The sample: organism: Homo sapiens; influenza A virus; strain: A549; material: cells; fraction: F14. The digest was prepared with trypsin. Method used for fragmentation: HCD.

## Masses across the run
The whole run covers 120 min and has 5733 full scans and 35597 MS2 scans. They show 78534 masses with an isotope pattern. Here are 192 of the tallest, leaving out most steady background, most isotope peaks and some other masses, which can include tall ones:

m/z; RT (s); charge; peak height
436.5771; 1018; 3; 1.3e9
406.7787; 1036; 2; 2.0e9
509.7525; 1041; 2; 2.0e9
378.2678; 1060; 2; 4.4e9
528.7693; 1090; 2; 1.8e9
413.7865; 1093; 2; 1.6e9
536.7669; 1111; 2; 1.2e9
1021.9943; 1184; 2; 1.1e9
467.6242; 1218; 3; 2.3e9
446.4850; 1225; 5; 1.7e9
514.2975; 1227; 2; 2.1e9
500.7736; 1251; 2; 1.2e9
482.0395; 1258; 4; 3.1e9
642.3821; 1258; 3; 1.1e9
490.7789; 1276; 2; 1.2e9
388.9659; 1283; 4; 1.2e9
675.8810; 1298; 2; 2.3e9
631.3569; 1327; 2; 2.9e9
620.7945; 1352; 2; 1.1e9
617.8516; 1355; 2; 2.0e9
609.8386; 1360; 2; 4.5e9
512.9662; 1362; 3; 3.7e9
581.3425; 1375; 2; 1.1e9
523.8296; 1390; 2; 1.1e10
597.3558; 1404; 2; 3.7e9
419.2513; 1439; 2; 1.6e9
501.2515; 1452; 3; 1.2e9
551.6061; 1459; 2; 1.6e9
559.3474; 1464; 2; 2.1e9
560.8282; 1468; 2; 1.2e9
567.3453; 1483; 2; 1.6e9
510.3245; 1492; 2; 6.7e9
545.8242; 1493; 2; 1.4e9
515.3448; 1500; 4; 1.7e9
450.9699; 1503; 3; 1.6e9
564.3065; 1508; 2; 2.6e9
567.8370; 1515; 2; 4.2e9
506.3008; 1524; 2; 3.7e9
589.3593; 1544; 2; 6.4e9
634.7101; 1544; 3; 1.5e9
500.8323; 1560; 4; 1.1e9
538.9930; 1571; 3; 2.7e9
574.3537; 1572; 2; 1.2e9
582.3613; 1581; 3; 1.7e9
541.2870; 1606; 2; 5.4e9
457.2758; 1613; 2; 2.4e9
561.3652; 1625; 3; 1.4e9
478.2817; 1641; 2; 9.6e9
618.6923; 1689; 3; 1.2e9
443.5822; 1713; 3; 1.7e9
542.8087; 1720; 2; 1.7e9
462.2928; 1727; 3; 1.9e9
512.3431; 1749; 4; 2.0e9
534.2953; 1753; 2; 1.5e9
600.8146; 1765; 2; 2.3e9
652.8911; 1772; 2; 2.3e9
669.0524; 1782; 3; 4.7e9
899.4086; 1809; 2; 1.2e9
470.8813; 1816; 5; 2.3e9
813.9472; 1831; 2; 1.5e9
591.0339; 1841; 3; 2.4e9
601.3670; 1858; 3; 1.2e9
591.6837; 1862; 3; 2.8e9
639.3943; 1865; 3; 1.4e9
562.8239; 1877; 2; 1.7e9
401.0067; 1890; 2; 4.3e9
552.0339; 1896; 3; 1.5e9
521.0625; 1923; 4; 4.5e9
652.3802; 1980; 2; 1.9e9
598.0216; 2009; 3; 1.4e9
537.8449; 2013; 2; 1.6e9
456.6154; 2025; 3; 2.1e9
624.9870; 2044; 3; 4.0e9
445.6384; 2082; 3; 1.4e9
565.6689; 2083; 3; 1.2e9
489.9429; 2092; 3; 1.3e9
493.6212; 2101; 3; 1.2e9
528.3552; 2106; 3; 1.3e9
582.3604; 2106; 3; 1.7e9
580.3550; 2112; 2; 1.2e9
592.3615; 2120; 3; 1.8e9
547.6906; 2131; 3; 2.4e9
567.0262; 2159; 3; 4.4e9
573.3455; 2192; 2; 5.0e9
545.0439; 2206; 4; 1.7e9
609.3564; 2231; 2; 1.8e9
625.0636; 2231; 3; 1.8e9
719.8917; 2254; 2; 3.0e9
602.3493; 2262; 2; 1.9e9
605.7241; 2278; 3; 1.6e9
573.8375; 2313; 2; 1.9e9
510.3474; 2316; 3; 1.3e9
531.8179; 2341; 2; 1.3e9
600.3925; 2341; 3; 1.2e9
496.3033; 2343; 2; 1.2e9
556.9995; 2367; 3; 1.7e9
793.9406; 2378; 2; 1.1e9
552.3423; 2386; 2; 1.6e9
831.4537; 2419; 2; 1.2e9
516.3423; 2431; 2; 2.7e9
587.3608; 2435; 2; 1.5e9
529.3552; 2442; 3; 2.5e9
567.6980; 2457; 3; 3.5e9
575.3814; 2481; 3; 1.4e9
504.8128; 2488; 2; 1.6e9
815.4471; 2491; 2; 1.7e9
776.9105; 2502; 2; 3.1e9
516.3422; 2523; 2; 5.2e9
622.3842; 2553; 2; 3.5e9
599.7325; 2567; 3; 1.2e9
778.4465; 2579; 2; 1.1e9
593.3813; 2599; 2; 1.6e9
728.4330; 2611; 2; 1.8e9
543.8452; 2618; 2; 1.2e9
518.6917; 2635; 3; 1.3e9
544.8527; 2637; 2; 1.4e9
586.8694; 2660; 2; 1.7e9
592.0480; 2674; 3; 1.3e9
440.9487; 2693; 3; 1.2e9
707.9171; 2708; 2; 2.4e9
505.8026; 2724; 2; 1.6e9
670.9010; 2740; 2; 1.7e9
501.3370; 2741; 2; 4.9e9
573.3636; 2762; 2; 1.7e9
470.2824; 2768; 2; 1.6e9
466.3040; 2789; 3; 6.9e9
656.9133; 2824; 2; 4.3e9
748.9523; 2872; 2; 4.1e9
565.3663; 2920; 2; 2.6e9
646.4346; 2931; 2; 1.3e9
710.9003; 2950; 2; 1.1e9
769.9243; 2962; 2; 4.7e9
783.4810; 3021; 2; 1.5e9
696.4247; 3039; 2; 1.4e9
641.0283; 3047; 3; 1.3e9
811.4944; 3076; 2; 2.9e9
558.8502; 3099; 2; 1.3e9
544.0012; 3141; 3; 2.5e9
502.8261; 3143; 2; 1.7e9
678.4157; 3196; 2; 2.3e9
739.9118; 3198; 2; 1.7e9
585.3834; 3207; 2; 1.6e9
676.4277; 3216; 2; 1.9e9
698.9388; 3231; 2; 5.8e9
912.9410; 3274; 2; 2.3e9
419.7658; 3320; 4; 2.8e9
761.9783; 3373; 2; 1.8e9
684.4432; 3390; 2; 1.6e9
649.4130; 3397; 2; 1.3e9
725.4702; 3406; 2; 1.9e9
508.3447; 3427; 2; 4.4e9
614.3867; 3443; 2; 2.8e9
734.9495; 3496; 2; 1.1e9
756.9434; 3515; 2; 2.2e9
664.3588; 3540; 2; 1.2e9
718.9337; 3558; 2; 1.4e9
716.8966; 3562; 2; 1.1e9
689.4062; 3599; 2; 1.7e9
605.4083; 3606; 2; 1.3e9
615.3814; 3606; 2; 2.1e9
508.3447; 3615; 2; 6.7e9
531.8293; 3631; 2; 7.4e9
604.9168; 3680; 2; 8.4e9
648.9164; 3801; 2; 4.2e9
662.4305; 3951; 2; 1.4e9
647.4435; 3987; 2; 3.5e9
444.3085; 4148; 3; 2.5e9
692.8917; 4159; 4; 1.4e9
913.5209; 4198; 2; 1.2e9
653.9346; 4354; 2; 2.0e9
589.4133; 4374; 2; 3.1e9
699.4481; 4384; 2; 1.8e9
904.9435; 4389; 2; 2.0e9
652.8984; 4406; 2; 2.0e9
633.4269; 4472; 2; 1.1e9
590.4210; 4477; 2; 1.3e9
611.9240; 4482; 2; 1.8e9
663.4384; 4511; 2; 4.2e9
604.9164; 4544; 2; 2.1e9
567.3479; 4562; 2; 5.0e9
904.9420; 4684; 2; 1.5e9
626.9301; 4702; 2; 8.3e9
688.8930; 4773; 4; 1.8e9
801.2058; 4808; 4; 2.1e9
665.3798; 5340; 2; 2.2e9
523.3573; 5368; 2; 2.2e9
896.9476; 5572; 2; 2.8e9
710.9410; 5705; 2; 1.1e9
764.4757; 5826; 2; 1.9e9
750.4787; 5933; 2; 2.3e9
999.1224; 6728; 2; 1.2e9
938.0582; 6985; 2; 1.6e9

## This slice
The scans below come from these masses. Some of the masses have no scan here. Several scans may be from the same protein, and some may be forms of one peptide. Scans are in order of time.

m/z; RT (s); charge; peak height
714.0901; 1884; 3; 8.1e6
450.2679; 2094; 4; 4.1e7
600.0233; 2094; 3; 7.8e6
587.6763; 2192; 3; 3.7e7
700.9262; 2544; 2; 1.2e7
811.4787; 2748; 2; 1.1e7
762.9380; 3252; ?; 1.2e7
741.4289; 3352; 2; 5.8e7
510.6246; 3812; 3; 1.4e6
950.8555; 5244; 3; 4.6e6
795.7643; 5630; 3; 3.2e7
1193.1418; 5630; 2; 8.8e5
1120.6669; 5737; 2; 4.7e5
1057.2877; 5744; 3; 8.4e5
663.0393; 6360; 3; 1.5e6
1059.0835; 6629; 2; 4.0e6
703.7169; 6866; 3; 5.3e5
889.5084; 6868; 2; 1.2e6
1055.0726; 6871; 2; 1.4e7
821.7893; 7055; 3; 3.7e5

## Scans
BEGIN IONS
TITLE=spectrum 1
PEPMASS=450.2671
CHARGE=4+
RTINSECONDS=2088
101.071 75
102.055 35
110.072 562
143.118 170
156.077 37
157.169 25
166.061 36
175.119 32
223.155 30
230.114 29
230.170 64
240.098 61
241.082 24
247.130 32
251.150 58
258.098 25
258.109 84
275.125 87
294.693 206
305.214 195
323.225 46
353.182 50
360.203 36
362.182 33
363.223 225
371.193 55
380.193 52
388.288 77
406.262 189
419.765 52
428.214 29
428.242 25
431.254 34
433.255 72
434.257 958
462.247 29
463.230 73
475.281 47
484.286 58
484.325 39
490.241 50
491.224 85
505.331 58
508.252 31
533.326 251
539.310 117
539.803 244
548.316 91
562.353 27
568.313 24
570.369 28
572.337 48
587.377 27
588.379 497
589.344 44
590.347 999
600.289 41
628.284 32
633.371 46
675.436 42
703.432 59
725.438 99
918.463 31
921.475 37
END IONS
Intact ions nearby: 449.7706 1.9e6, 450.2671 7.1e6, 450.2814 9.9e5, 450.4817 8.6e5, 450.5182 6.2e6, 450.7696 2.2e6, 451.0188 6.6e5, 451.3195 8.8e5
Fragment ions: y2 +HK(+304.21) at 588.379, y2++ at 294.693, y3 +H at 725.438, y3++ at 363.223, y4++ +I at 419.765, y5++ +E at 484.286, y6++ +Q at 548.316, y8++ +GI at 633.371, b1 +(+304.21)-E at 434.257, b2 +V at 533.326, b3 +G at 590.347, b4 +I at 703.432, y2-H2O at 570.369, y5-H2O++ at 475.281, y6-H2O++ at 539.310, y6-NH3++ at 539.803, b3-H2O at 572.337, a1 at 406.262, a2 at 505.331, a3 at 562.353, a4 at 675.436, int IH-CO at 223.155, int QE-CO at 230.114, int QE-H2O at 240.098, int HH-CO at 247.130, int IH at 251.150, int QE at 258.109, int HH at 275.125, int IQE-H2O at 353.182, int EIH-H2O at 362.182, int IQE at 371.193, int EIH at 380.193, int GIQE at 428.214, int QEIH at 508.252, imm Q at 101.071, imm E at 102.055, imm H at 110.072, cleaved tag at 305.214
Putative IDs: {"(+304.21)-EVGIQEIHHK(+304.21)": 0.99}
From: Elongator complex protein 3 (ELP3, Q9H9T3)

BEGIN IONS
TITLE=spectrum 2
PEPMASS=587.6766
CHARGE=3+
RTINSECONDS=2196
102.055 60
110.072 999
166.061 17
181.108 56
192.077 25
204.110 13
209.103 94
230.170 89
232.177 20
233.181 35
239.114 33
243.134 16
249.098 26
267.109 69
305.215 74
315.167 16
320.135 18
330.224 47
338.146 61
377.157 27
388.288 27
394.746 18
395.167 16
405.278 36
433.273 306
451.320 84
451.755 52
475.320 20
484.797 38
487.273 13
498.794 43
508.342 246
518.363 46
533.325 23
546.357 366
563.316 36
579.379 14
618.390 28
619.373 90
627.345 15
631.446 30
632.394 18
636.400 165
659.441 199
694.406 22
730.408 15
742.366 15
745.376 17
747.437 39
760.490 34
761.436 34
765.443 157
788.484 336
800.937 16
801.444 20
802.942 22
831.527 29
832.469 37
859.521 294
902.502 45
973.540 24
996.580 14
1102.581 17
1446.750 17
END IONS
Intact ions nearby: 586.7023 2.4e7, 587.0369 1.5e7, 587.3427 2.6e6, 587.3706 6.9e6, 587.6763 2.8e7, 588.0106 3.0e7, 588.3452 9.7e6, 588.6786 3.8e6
Fragment ions: y1 +K(+304.21) at 451.320, y2 +G at 508.342, y3 +Q at 636.400, y4 +E at 765.443, y5 +H at 902.502, y5++ at 451.755, y6 +A at 973.540, y6++ at 487.273, y7 +E at 1102.581, b1 +(+304.21)-Q at 433.273, b2 +L at 546.357, b3 +I at 659.441, b4 +E at 788.484, b5 +A at 859.521, b6 +H at 996.580, b6++ at 498.794, b7++ +E at 563.316, b8++ +Q at 627.345, y3-H2O at 618.390, y3-NH3 at 619.373, y4-H2O at 747.437, a1 at 405.278, a2 at 518.363, a3 at 631.446, a4 at 760.490, a5 at 831.527, int AH-CO at 181.108, int AH at 209.103, int HE-CO at 239.114, int IE at 243.134, int HE-H2O at 249.098, int HE at 267.109, int EAH-H2O at 320.135, int EAH at 338.146, int HEQ-H2O at 377.157, int HEQ at 395.167, imm E at 102.055, imm H at 110.072, cleaved tag at 305.215
Putative IDs: {"(+304.21)-QLIEAHEQGK(+304.21)": 0.99}
From: Elongator complex protein 3 (ELP3, Q9H9T3)
Another precursor seems to contribute: (+304.21)-EVVEAHVDQK(+304.21)/3 at m/z 588.00, with b2 at 533.325, y2 at 579.379, b3 at 632.394, y3 at 694.406, b4 at 761.436, b5 at 832.469

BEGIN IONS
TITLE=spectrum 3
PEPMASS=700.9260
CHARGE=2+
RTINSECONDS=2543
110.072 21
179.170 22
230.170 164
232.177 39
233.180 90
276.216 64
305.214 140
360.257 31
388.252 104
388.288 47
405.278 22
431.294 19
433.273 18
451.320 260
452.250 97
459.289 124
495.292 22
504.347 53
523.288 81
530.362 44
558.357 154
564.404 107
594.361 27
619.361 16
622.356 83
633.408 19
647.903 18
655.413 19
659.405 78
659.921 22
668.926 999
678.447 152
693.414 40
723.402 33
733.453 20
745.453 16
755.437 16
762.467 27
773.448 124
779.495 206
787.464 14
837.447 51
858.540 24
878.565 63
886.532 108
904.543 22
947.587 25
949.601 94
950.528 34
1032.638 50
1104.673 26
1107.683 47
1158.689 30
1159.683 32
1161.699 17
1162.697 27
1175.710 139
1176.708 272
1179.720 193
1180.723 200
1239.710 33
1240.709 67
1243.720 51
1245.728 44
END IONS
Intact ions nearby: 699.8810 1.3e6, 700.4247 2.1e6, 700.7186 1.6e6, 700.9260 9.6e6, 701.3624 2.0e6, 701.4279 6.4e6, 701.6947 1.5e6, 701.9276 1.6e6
Fragment ions: y1 +K(+304.21) at 451.320, y2 +L at 564.404, y3 +N at 678.447, y4 +T at 779.495, y5 +V at 878.565, y6 +A at 949.601, b1 +(+304.21)-M(+15.99) at 452.250, b2 +A at 523.288, b3 +V at 622.356, b4 +T at 723.402, b5 +N at 837.447, b6 +L at 950.528, y4-NH3 at 762.467, b2-CH4SO at 459.289, b3-CH4SO at 558.357, b4-CH4SO at 659.405, b5-CH4SO at 773.448, b6-CH4SO at 886.532, a2 at 495.292, a3 at 594.361, p-CH4SO++ at 668.926, cleaved tag at 305.214
Putative IDs: {"(+304.21)-M(+15.99)AVTNLK(+304.21)": 0.99}
From: Exocyst complex component 2 (EXOC2, Q96KP1)

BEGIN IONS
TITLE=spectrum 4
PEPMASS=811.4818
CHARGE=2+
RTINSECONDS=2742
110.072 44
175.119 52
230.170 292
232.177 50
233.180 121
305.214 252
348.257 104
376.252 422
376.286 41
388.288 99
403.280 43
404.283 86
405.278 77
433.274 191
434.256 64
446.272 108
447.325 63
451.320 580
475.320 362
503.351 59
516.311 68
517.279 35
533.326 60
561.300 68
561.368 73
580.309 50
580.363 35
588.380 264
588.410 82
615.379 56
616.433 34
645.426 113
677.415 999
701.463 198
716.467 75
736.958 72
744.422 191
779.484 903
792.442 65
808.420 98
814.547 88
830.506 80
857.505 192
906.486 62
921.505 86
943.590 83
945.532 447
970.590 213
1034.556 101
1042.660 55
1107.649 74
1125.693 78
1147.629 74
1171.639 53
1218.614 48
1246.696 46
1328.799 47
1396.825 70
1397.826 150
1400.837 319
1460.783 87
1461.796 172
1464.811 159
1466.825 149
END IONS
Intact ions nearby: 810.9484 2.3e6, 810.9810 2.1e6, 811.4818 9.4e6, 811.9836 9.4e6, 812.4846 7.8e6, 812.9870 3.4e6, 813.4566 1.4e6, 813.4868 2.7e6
Fragment ions: y1 +K(+304.21) at 451.320, y2 +E at 580.363, y3 +P at 677.415, y4 +D at 792.442, y5 +N at 906.486, y8 +LGA at 1147.629, y9 +V at 1246.696, b1 +(+304.21)-A at 376.252, b2 +V at 475.320, b3 +L at 588.410, b4 +G at 645.426, b5 +A at 716.467, b6 +N at 830.506, b7 +D at 945.532, b9 +PE at 1171.639, a1 at 348.257, a2 at 447.325, cleaved tag at 305.214
Putative IDs: {"(+304.21)-AVLGANDPEK(+304.21)": 0.90}
From: Sterol-4-alpha-carboxylate 3-dehydrogenase, decarboxylating (NSDHL, Q15738)

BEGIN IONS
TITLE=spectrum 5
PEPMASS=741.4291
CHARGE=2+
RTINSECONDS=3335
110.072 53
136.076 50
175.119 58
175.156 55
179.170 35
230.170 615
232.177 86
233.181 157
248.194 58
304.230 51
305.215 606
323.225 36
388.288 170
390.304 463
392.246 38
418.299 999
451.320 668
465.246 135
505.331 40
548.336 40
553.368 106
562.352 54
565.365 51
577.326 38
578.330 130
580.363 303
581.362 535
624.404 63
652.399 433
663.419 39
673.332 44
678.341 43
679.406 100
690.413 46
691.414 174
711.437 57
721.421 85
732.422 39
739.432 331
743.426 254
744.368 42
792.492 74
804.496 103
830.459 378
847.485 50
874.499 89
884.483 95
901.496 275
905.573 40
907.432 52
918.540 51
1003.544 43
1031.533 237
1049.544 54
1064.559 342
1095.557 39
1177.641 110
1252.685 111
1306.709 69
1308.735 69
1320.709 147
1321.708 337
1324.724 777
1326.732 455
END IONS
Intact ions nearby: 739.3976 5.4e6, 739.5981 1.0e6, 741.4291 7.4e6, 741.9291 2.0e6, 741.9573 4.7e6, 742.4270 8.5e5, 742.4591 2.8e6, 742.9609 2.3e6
Fragment ions: y1 +K(+304.21) at 451.320, y2 +E at 580.363, y3 +Y at 743.426, y4 +S at 830.459, y5 +A at 901.496, y6 +Y at 1064.559, b1 +(+304.21)-L at 418.299, b2 +Y at 581.362, b3 +A at 652.399, b4 +S at 739.432, b6 +YE at 1031.533, y2-H2O at 562.352, b4-H2O at 721.421, b5-H2O at 884.483, a1 at 390.304, a2 at 553.368, a3 at 624.404, a4 at 711.437, a6 at 1003.544, p-H2O++ at 732.422, imm Y at 136.076, cleaved tag at 305.215
Putative IDs: {"(+304.21)-LYASYEK(+304.21)": 0.99}
From: Ribonucleoside-diphosphate reductase large subunit (RRM1, P23921)
Another precursor seems to contribute: (+304.21)-C(+57.02)IIINNK(+304.21)/2 at m/z 741.95, with y2 at 565.365, b2 at 578.330, y3 at 679.406, b3 at 691.414, y4 at 792.492, b4 at 804.496, y5 at 905.573, b5 at 918.540

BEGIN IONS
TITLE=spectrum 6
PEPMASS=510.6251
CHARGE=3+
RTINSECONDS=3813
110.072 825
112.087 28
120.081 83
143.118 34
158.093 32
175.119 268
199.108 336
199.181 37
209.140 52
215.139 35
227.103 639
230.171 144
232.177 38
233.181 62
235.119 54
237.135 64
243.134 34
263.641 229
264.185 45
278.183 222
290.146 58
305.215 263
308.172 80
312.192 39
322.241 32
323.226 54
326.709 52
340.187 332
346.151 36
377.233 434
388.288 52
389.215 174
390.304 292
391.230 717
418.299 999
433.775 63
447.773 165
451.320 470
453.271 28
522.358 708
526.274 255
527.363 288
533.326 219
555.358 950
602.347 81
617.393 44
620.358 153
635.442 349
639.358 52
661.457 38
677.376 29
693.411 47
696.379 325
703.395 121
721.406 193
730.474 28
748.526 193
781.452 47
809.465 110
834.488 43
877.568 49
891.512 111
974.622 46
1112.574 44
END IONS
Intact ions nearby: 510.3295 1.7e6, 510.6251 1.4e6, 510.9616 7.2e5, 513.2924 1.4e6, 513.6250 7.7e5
Fragment ions: y1 +R at 175.119, y2 +D at 290.146, y3 +V at 389.215, y4 +H at 526.274, y4++ at 263.641, y5 +I at 639.358, y6 +G at 696.379, y7 +L at 809.465, y10 +DST at 1112.574, b1 +(+304.21)-L at 418.299, b2 +D at 533.326, b3 +S at 620.358, b4 +T at 721.406, b5 +L at 834.488, b6 +G at 891.512, y1-NH3 at 158.093, b3-H2O at 602.347, b4-H2O at 703.395, a1 at 390.304, a4 at 693.411, int GIH at 308.172, imm H at 110.072, imm R-NH3 at 112.087, cleaved tag at 305.215
Putative IDs: {"(+304.21)-LDSTLGIHVDR": 0.99}
From: Nucleic acid dioxygenase ALKBH1 (ALKBH1, Q13686)
Another precursor seems to contribute: (+304.21)-IHPELLAK(+304.21)/3 at m/z 510.33, with y1 at 451.320, y2 at 522.358, b2 at 555.358, y3 at 635.442, y4 at 748.526, b4 at 781.452, y5 at 877.568, y6 at 974.622

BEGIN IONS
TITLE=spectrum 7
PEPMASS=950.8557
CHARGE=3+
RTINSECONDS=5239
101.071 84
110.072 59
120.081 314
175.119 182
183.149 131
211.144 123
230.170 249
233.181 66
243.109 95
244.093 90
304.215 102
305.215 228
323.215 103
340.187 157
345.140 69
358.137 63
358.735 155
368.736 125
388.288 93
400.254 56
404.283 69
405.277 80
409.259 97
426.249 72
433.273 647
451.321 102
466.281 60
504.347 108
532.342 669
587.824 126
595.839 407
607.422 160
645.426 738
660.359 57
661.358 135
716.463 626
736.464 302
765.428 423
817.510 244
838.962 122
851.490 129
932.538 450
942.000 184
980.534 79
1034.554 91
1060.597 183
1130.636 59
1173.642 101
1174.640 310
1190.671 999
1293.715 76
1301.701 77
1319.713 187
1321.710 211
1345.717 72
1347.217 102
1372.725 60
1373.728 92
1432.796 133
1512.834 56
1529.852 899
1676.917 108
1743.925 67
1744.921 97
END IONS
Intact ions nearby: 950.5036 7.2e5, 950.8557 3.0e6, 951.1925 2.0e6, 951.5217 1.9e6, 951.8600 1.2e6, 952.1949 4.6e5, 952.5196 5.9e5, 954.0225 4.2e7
Fragment ions: y1 +R at 175.119, y2 +K(+304.21) at 607.422, y2++ at 304.215, y3 +E at 736.464, y3++ at 368.736, y4 +D at 851.490, y4++ at 426.249, y5 +E at 980.534, y7 +PI at 1190.671, y7++ at 595.839, y8 +E at 1319.713, y8++ at 660.359, y9 +L at 1432.796, y10 +P at 1529.852, y10++ at 765.428, y11 +F at 1676.917, y11++ at 838.962, b1 +(+304.21)-Q at 433.273, b2 +V at 532.342, b3 +L at 645.426, b4 +A at 716.463, b5 +T at 817.510, b6 +D at 932.538, b7 +Q at 1060.597, b8 +N at 1174.640, b9 +F at 1321.710, y7-NH3 at 1173.642, y8-H2O at 1301.701, y10-NH3 at 1512.834, a1 at 405.277, a2 at 504.347, a9 at 1293.715, int PL-CO at 183.149, int PL at 211.144, int QN at 243.109, int DQ at 244.093, int PLE at 340.187, int TDQ at 345.140, int DQN at 358.137, imm Q at 101.071, imm F at 120.081, cleaved tag at 305.215
Putative IDs: {"(+304.21)-QVLATDQNFPLEPIEDEK(+304.21)R": 0.99}
From: Nucleic acid dioxygenase ALKBH1 (ALKBH1, Q13686)

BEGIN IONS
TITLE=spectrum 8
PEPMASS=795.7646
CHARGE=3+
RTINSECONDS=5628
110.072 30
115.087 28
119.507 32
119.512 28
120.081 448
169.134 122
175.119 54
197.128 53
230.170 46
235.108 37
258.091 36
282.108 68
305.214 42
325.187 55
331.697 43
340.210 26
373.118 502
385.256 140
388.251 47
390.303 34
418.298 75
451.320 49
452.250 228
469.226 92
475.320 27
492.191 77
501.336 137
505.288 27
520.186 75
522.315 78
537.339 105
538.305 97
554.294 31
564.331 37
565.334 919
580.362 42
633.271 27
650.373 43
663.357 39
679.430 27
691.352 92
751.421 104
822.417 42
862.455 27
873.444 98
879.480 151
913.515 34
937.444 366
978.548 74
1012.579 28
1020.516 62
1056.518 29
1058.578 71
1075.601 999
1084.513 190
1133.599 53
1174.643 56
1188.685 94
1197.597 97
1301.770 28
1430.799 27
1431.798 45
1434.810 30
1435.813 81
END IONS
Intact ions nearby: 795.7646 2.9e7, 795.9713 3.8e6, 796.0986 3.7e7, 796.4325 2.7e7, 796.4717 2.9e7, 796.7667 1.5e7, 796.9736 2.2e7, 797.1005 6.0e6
Fragment ions: y1 +R at 175.119, y3 +PI at 385.256, y4 +H at 522.315, y5 +Q at 650.373, y6 +T at 751.421, y7 +Q at 879.480, y8 +V at 978.548, y9 +P at 1075.601, y9++ at 538.305, y10 +I at 1188.685, y11 +L at 1301.770, y14++ +C(+57.02)DF at 862.455, b1 +(+304.21)-M(+15.99) at 452.250, b2 +I at 565.334, b4 +PC(+57.02) at 822.417, b5 +D at 937.444, b6 +F at 1084.513, b7 +L at 1197.597, y4-NH3 at 505.288, y9-NH3 at 1058.578, y12-NH3 at 1431.798, b2-CH4SO at 501.336, b5-CH4SO at 873.444, b6-CH4SO at 1020.516, b7-CH4SO at 1133.599, a2 at 537.339, a6 at 1056.518, int PV-CO at 169.134, int PV at 197.128, int PC(+57.02) at 258.091, int PVQ at 325.187, int PC(+57.02)D at 373.118, int PC(+57.02)DF at 520.186, int PVQTQ at 554.294, int PC(+57.02)DFL at 633.271, int PVQTQH at 691.352, imm H at 110.072, imm F at 120.081, cleaved tag at 305.214
Putative IDs: {"(+304.21)-M(+15.99)IPC(+57.02)DFLIPVQTQHPIR": 0.99}
From: Glucose-6-phosphate isomerase (GPI, P06744)
Another precursor seems to contribute: (+304.21)-IGFGSFVEK(+304.21)/2 at m/z 796.47, with y1 at 451.320, b2 at 475.320, y2 at 580.362, y3 at 679.430, b6 at 913.515, b7 at 1012.579, y8 at 1174.643

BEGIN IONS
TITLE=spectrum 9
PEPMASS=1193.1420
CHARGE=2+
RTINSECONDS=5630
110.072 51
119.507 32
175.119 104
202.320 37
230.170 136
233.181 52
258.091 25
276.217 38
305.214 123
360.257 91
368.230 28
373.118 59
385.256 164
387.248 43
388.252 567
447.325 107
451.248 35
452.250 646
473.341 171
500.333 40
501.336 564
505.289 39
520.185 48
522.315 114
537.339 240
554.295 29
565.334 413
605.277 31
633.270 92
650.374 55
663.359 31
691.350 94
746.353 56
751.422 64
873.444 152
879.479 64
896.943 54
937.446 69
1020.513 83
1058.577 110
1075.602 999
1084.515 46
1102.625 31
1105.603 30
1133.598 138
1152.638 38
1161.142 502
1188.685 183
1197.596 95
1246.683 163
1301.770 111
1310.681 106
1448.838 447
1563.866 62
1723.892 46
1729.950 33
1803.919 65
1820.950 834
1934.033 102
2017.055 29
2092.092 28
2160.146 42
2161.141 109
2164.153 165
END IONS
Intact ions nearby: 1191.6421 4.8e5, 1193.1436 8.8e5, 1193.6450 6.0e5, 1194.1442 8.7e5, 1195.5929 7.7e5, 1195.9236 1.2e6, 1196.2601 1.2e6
The same neutral mass as scan 8, in a different charge state and at about the same time. Recurring here: that scan's y3, y4, y5, y6, y7, y9, y10 and y11.
Fragment ions: y1 +R at 175.119, y3 +PI at 385.256, y4 +H at 522.315, y5 +Q at 650.374, y6 +T at 751.422, y7 +Q at 879.479, y9 +PV at 1075.602, y10 +I at 1188.685, y11 +L at 1301.770, y12 +F at 1448.838, y13 +D at 1563.866, y14 +C(+57.02) at 1723.892, y15 +P at 1820.950, y16 +I at 1934.033, b1 +(+304.21)-M(+15.99) at 452.250, b2 +I at 565.334, b5 +PC(+57.02)D at 937.446, b6 +F at 1084.515, b7 +L at 1197.596, b8 +I at 1310.681, y3-NH3 at 368.230, y4-NH3 at 505.289, y9-NH3 at 1058.577, y15-NH3 at 1803.919, b2-CH4SO at 501.336, b5-CH4SO at 873.444, b6-CH4SO at 1020.513, b7-CH4SO at 1133.598, b8-CH4SO at 1246.683, a2 at 537.339, p-CH4SO++ at 1161.142, int PC(+57.02) at 258.091, int PC(+57.02)D at 373.118, int PC(+57.02)DF at 520.185, int PVQTQ at 554.295, int PC(+57.02)DFL at 633.270, int PVQTQH at 691.350, int PC(+57.02)DFLI at 746.353, imm H at 110.072, cleaved tag at 305.214
Putative IDs: {"(+304.21)-M(+15.99)IPC(+57.02)DFLIPVQTQHPIR": 0.99}
From: Glucose-6-phosphate isomerase (GPI, P06744)

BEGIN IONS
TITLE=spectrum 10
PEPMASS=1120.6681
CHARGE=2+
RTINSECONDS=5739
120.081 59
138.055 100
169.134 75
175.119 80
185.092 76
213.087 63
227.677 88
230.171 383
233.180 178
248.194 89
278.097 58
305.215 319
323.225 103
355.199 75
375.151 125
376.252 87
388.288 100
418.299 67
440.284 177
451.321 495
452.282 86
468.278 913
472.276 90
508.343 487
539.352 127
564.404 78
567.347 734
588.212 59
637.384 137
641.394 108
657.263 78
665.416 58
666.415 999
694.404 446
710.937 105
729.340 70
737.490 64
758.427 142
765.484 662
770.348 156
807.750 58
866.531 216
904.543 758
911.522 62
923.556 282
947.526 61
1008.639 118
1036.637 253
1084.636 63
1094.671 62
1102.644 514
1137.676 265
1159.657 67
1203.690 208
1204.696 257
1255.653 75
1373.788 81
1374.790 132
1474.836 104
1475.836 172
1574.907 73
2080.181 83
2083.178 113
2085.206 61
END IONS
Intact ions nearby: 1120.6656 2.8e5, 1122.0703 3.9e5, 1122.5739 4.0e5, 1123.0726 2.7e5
Fragment ions: nothing assigned
Putative IDs: unidentified

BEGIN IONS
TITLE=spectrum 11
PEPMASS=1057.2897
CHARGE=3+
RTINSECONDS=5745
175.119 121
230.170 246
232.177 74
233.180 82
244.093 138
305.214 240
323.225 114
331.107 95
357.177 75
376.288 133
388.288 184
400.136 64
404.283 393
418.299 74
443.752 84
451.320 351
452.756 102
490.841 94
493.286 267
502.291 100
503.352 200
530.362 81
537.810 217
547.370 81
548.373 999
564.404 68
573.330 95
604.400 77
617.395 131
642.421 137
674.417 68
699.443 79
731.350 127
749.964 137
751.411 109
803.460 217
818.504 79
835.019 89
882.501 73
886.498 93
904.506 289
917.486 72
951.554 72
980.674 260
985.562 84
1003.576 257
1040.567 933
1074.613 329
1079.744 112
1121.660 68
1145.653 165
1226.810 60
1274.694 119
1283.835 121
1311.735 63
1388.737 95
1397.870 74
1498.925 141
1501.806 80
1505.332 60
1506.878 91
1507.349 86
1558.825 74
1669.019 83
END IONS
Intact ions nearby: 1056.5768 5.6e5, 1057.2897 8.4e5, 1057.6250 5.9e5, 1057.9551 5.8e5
Fragment ions: y1 +K(+304.21) at 451.320, y2 +P at 548.373, y3 +K(+304.21) at 980.674, y3++ at 490.841, y4 +V at 1079.744, y5 +F at 1226.810, y6 +G at 1283.835, y6++ at 642.421, y7 +N at 1397.870, y7++ at 699.443, y8 +T at 1498.925, y8++ at 749.964, y10 +GI at 1669.019, y10++ at 835.019, b1 +(+304.21)-V at 404.283, b2 +V at 503.352, b3 +N at 617.395, b4 +G at 674.417, b5 +E at 803.460, b6 +T at 904.506, b7 +V at 1003.576, b8 +A at 1074.613, b9 +A at 1145.653, b10 +E at 1274.694, b11 +N at 1388.737, b20++ at 1311.735, y2-H2O at 530.362, b6-H2O at 886.498, b7-H2O at 985.562, a1 at 376.288, int EN at 244.093, int ENL at 357.177, cleaved tag at 305.214
Putative IDs: {"(+304.21)-VVNGETVAAENLGITNGFVK(+304.21)PK(+304.21)": 0.99}
From: Cytosolic arginine sensor for mTORC1 subunit 2 (CASTOR2, A6NHX0)

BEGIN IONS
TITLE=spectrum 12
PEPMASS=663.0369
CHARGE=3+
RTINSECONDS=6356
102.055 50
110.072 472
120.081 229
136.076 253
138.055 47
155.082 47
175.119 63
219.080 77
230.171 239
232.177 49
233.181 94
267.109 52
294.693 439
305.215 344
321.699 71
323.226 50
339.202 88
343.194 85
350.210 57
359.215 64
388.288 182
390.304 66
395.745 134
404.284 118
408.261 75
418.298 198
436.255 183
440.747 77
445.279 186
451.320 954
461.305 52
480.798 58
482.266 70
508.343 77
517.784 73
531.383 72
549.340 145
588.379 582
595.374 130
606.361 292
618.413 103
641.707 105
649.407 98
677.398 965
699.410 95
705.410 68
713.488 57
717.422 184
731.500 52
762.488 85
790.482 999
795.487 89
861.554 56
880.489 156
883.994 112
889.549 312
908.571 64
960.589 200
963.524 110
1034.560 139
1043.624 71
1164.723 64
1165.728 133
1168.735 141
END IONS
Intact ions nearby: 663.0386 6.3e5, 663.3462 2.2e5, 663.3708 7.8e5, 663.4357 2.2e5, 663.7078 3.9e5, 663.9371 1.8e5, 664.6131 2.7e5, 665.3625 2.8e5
Fragment ions: y1 +K(+304.21) at 451.320, y2 +H at 588.379, y2++ at 294.693, y3 +E at 717.422, y3++ at 359.215, y4 +Y at 880.489, y4++ at 440.747, b1 +(+304.21)-M at 436.255, b2 +L at 549.340, b3 +G at 606.361, b4 +A at 677.398, b5 +L at 790.482, b6 +V at 889.549, b7 +A at 960.589, y3-H2O at 699.410, y3-H2O++ at 350.210, y5-CH4SO at 963.524, y6-CH4SO at 1034.560, b8-CH4SO at 1043.624, a1 at 408.261, a4 at 649.407, a5 at 762.488, a6 at 861.554, p-CH4SO+++ at 641.707, int AM(+15.99) at 219.080, int EH at 267.109, imm E at 102.055, imm H at 110.072, imm Y at 136.076, cleaved tag at 305.215
Putative IDs: {"(+304.21)-MLGALVAM(+15.99)YEHK(+304.21)": 0.99}
From: Glucose-6-phosphate isomerase (GPI, P06744)

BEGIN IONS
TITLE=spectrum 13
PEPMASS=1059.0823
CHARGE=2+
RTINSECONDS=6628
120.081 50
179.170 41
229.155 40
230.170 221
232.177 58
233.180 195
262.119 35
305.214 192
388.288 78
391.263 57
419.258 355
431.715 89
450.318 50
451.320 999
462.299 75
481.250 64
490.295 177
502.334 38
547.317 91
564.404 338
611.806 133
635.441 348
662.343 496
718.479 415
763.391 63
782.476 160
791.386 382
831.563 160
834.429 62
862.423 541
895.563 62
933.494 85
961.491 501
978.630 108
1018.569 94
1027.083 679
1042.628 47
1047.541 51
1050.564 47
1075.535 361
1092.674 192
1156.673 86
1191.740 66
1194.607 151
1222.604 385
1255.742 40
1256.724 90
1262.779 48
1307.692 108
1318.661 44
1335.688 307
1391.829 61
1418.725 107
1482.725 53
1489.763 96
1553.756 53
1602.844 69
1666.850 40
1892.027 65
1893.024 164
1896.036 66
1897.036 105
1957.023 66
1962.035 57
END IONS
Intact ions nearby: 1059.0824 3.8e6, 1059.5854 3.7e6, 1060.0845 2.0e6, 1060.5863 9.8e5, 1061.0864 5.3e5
Fragment ions: y1 +K(+304.21) at 451.320, y2 +I at 564.404, y3 +A at 635.441, y4 +M(+15.99) at 782.476, y5 +I at 895.563, y6 +F at 1042.628, y7 +N at 1156.673, y8 +V at 1255.742, b1 +(+304.21)-N at 419.258, b2 +A at 490.295, b3 +G at 547.317, b4 +D at 662.343, b5 +E at 791.386, b6 +A at 862.423, b7 +V at 961.491, b8 +N at 1075.535, b9 +F at 1222.604, b10 +I at 1335.688, b11 +M(+15.99) at 1482.725, b12 +A at 1553.756, b13 +I at 1666.850, y4-CH4SO at 718.479, y5-CH4SO at 831.563, y6-CH4SO at 978.630, y7-CH4SO at 1092.674, y8-CH4SO at 1191.740, y9-CH4SO at 1262.779, y10-CH4SO at 1391.829, b10-NH3 at 1318.661, b11-CH4SO at 1418.725, b12-CH4SO at 1489.763, b13-CH4SO at 1602.844, a1 at 391.263, a2 at 462.299, a5 at 763.391, a6 at 834.429, a7 at 933.494, a8 at 1047.541, a9 at 1194.607, a10 at 1307.692, p-CH4SO++ at 1027.083, p-NH3++ at 1050.564, int NF at 262.119, imm F at 120.081, cleaved tag at 305.214
Putative IDs: {"(+304.21)-NAGDEAVNFIM(+15.99)AIK(+304.21)": 0.99}
From: 1,25-dihydroxyvitamin D(3) 24-hydroxylase, mitochondrial (CYP24A1, Q07973)

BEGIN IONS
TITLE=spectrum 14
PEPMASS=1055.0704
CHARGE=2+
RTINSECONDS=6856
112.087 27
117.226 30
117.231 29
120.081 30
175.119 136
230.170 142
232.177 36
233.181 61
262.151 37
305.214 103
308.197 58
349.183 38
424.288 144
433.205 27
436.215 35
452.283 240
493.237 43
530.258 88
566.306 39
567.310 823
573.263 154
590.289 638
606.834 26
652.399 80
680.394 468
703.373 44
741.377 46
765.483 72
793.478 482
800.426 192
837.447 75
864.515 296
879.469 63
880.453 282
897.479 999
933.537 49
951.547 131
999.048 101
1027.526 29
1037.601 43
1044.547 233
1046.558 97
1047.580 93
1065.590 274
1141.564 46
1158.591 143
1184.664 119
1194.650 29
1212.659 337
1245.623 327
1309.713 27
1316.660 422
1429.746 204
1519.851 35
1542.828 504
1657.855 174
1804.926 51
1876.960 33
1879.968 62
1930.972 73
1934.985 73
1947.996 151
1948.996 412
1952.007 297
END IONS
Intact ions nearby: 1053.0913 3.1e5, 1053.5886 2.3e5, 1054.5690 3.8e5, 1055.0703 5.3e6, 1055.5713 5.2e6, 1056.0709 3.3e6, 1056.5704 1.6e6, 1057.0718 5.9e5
Fragment ions: y1 +R at 175.119, y2 +S at 262.151, y3 +S at 349.183, y4 +S at 436.215, y5 +G at 493.237, y6 +P at 590.289, y7 +L at 703.373, y8 +P at 800.426, y9 +P at 897.479, y10 +F at 1044.547, y11 +N at 1158.591, y12 +S at 1245.623, y13 +A at 1316.660, y14 +L at 1429.746, y15 +L at 1542.828, y16 +D at 1657.855, b1 +(+304.21)-F at 452.283, b2 +D at 567.310, b3 +L at 680.394, b4 +L at 793.478, b5 +A at 864.515, b6 +S at 951.547, b7 +N at 1065.590, b8 +F at 1212.659, b9 +P at 1309.713, b11 +PL at 1519.851, y6-NH3 at 573.263, y9-H2O at 879.469, y9-NH3 at 880.453, y10-NH3 at 1027.526, y11-NH3 at 1141.564, b6-H2O at 933.537, b7-H2O at 1047.580, b8-H2O at 1194.650, a1 at 424.288, a3 at 652.399, a4 at 765.483, a7 at 1037.601, a8 at 1184.664, p-NH3++ at 1046.558, int PPL at 308.197, imm R-NH3 at 112.087, imm F at 120.081, cleaved tag at 305.214
Putative IDs: {"(+304.21)-FDLLASNFPPLPGSSSR": 0.99}
From: La-related protein 4 (LARP4, Q71RC2)

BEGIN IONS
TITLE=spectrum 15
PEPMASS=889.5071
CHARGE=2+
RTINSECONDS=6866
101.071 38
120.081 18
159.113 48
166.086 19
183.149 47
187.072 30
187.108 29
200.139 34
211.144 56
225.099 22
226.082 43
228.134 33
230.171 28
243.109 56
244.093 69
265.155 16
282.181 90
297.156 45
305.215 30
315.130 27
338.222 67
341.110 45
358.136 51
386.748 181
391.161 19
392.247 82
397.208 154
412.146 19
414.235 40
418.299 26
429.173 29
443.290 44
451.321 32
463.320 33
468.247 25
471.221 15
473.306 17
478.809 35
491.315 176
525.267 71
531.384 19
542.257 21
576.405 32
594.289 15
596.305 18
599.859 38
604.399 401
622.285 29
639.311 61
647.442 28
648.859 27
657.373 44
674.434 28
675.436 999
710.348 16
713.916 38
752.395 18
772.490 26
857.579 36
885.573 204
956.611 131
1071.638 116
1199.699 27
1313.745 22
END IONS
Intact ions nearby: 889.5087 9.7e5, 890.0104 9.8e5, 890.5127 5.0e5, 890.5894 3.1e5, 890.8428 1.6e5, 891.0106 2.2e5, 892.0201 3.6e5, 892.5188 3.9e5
Fragment ions: y1 +F at 166.086, y2 +V at 265.155, b1 +(+304.21)-S at 392.247, b2 +V at 491.315, b3 +I at 604.399, b4 +A at 675.436, b5 +P at 772.490, b6 +L at 885.573, b7 +A at 956.611, b8 +D at 1071.638, b9 +Q at 1199.699, b10 +N at 1313.745, b2-H2O at 473.306, a2 at 463.320, a3 at 576.405, a4 at 647.442, a6 at 857.579, int SV-CO at 159.113, int PL-CO at 183.149, int AD at 187.072, int SV at 187.108, int NI-CO at 200.139, int PL at 211.144, int NI at 228.134, int QN at 243.109, int DQ at 244.093, int IAP at 282.181, int ADQ at 315.130, int DQN at 358.136, int PLAD at 397.208, int NISV at 414.235, int ADQN at 429.173, int DQNI at 471.221, int PLADQ at 525.267, int PLADQN at 639.311, imm Q at 101.071, imm F at 120.081, cleaved tag at 305.215
Putative IDs: {"(+304.21)-SVIAPLADQNISVF": 0.99}
From: Cytosolic arginine sensor for mTORC1 subunit 2 (CASTOR2, A6NHX0) (or a close relative)

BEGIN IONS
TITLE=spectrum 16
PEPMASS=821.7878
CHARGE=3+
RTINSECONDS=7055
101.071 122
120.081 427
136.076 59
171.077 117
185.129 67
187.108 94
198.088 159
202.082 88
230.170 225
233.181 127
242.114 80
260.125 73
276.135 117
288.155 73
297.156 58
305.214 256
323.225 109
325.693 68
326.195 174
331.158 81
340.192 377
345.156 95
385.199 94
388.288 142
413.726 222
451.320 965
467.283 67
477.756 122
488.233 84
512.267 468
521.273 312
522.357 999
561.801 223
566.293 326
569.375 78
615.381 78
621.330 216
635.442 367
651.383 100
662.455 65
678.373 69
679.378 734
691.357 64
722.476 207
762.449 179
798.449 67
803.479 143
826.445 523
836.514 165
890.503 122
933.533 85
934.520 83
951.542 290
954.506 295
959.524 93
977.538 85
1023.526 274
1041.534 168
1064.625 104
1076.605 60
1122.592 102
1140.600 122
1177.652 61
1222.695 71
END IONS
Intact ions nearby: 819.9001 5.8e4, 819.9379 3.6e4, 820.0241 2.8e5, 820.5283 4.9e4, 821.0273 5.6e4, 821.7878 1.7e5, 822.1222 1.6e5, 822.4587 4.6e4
Fragment ions: y1 +K(+304.21) at 451.320, y2 +A at 522.357, y3 +L at 635.442, y4 +S at 722.476, y5 +N at 836.514, y6 +D at 951.542, y7 +L at 1064.625, y9 +SA at 1222.695, b2 +(+304.21)-M(+15.99)N at 566.293, b3 +L at 679.378, b4 +F at 826.445, b5 +Q at 954.506, b6 +S at 1041.534, b7 +V at 1140.600, y6-H2O at 933.533, y6-NH3 at 934.520, b3-CH4SO at 615.381, b4-CH4SO at 762.449, b5-CH4SO at 890.503, b6-CH4SO at 977.538, b6-H2O at 1023.526, b7-CH4SO at 1076.605, b7-H2O at 1122.592, b8-CH4SO at 1177.652, a3 at 651.383, a4 at 798.449, int AL at 185.129, int SV at 187.108, int NS at 202.082, int TSA-H2O at 242.114, int TSA at 260.125, int FQ at 276.135, int SVT at 288.155, imm Q at 101.071, imm F at 120.081, cleaved tag at 305.214
Putative IDs: {"(+304.21)-M(+15.99)NLFQSVTSALDNSLAK(+304.21)": 0.99}
From: 2-oxoisovalerate dehydrogenase subunit beta, mitochondrial (BCKDHB, P21953)

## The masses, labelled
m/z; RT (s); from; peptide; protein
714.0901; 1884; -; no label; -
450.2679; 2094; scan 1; (+304.21)-EVGIQEIHHK(+304.21); ELP3
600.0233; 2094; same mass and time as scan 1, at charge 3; (+304.21)-EVGIQEIHHK(+304.21); ELP3
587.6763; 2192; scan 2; (+304.21)-QLIEAHEQGK(+304.21); ELP3
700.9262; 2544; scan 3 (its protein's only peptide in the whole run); (+304.21)-M(+15.99)AVTNLK(+304.21); EXOC2 (rests on one peptide)
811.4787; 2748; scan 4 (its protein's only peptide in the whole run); (+304.21)-AVLGANDPEK(+304.21); NSDHL (rests on one peptide)
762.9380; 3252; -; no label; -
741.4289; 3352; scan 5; (+304.21)-LYASYEK(+304.21); RRM1
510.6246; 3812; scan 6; (+304.21)-LDSTLGIHVDR; ALKBH1
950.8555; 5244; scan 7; (+304.21)-QVLATDQNFPLEPIEDEK(+304.21)R; ALKBH1
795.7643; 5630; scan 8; (+304.21)-M(+15.99)IPC(+57.02)DFLIPVQTQHPIR; GPI
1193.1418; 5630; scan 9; (+304.21)-M(+15.99)IPC(+57.02)DFLIPVQTQHPIR; GPI
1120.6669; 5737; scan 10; no label; -
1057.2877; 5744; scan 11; (+304.21)-VVNGETVAAENLGITNGFVK(+304.21)PK(+304.21); CASTOR2
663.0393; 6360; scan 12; (+304.21)-MLGALVAM(+15.99)YEHK(+304.21); GPI
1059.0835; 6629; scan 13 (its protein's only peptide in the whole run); (+304.21)-NAGDEAVNFIM(+15.99)AIK(+304.21); CYP24A1 (rests on one peptide)
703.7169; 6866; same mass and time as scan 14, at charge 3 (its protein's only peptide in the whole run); (+304.21)-FDLLASNFPPLPGSSSR; LARP4 (rests on one peptide)
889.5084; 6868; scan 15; (+304.21)-SVIAPLADQNISVF; CASTOR2 (or a close relative)
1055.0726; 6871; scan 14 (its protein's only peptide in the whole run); (+304.21)-FDLLASNFPPLPGSSSR; LARP4 (rests on one peptide)
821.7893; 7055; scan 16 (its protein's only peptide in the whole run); (+304.21)-M(+15.99)NLFQSVTSALDNSLAK(+304.21); BCKDHB (rests on one peptide)

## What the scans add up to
- Scans 1 and 2: 2 peptides of Elongator complex protein 3 (ELP3, Q9H9T3). These scans cover residues 25-34 and 405-414 of its 547 residues.
- Scans 6 and 7: 2 peptides of Nucleic acid dioxygenase ALKBH1 (ALKBH1, Q13686). These scans cover residues 224-234 and 345-363 of its 389 residues.
- Scans 8, 9 and 12: 2 peptides of Glucose-6-phosphate isomerase (GPI, P06744). These scans cover residues 401-417 and 486-497 of its 558 residues.
- Scans 11 and 15: 2 peptides of Cytosolic arginine sensor for mTORC1 subunit 2 (CASTOR2, A6NHX0). These scans cover residues 102-115 and 148-169 of its 329 residues. 1 of the peptides could also come from a close relative.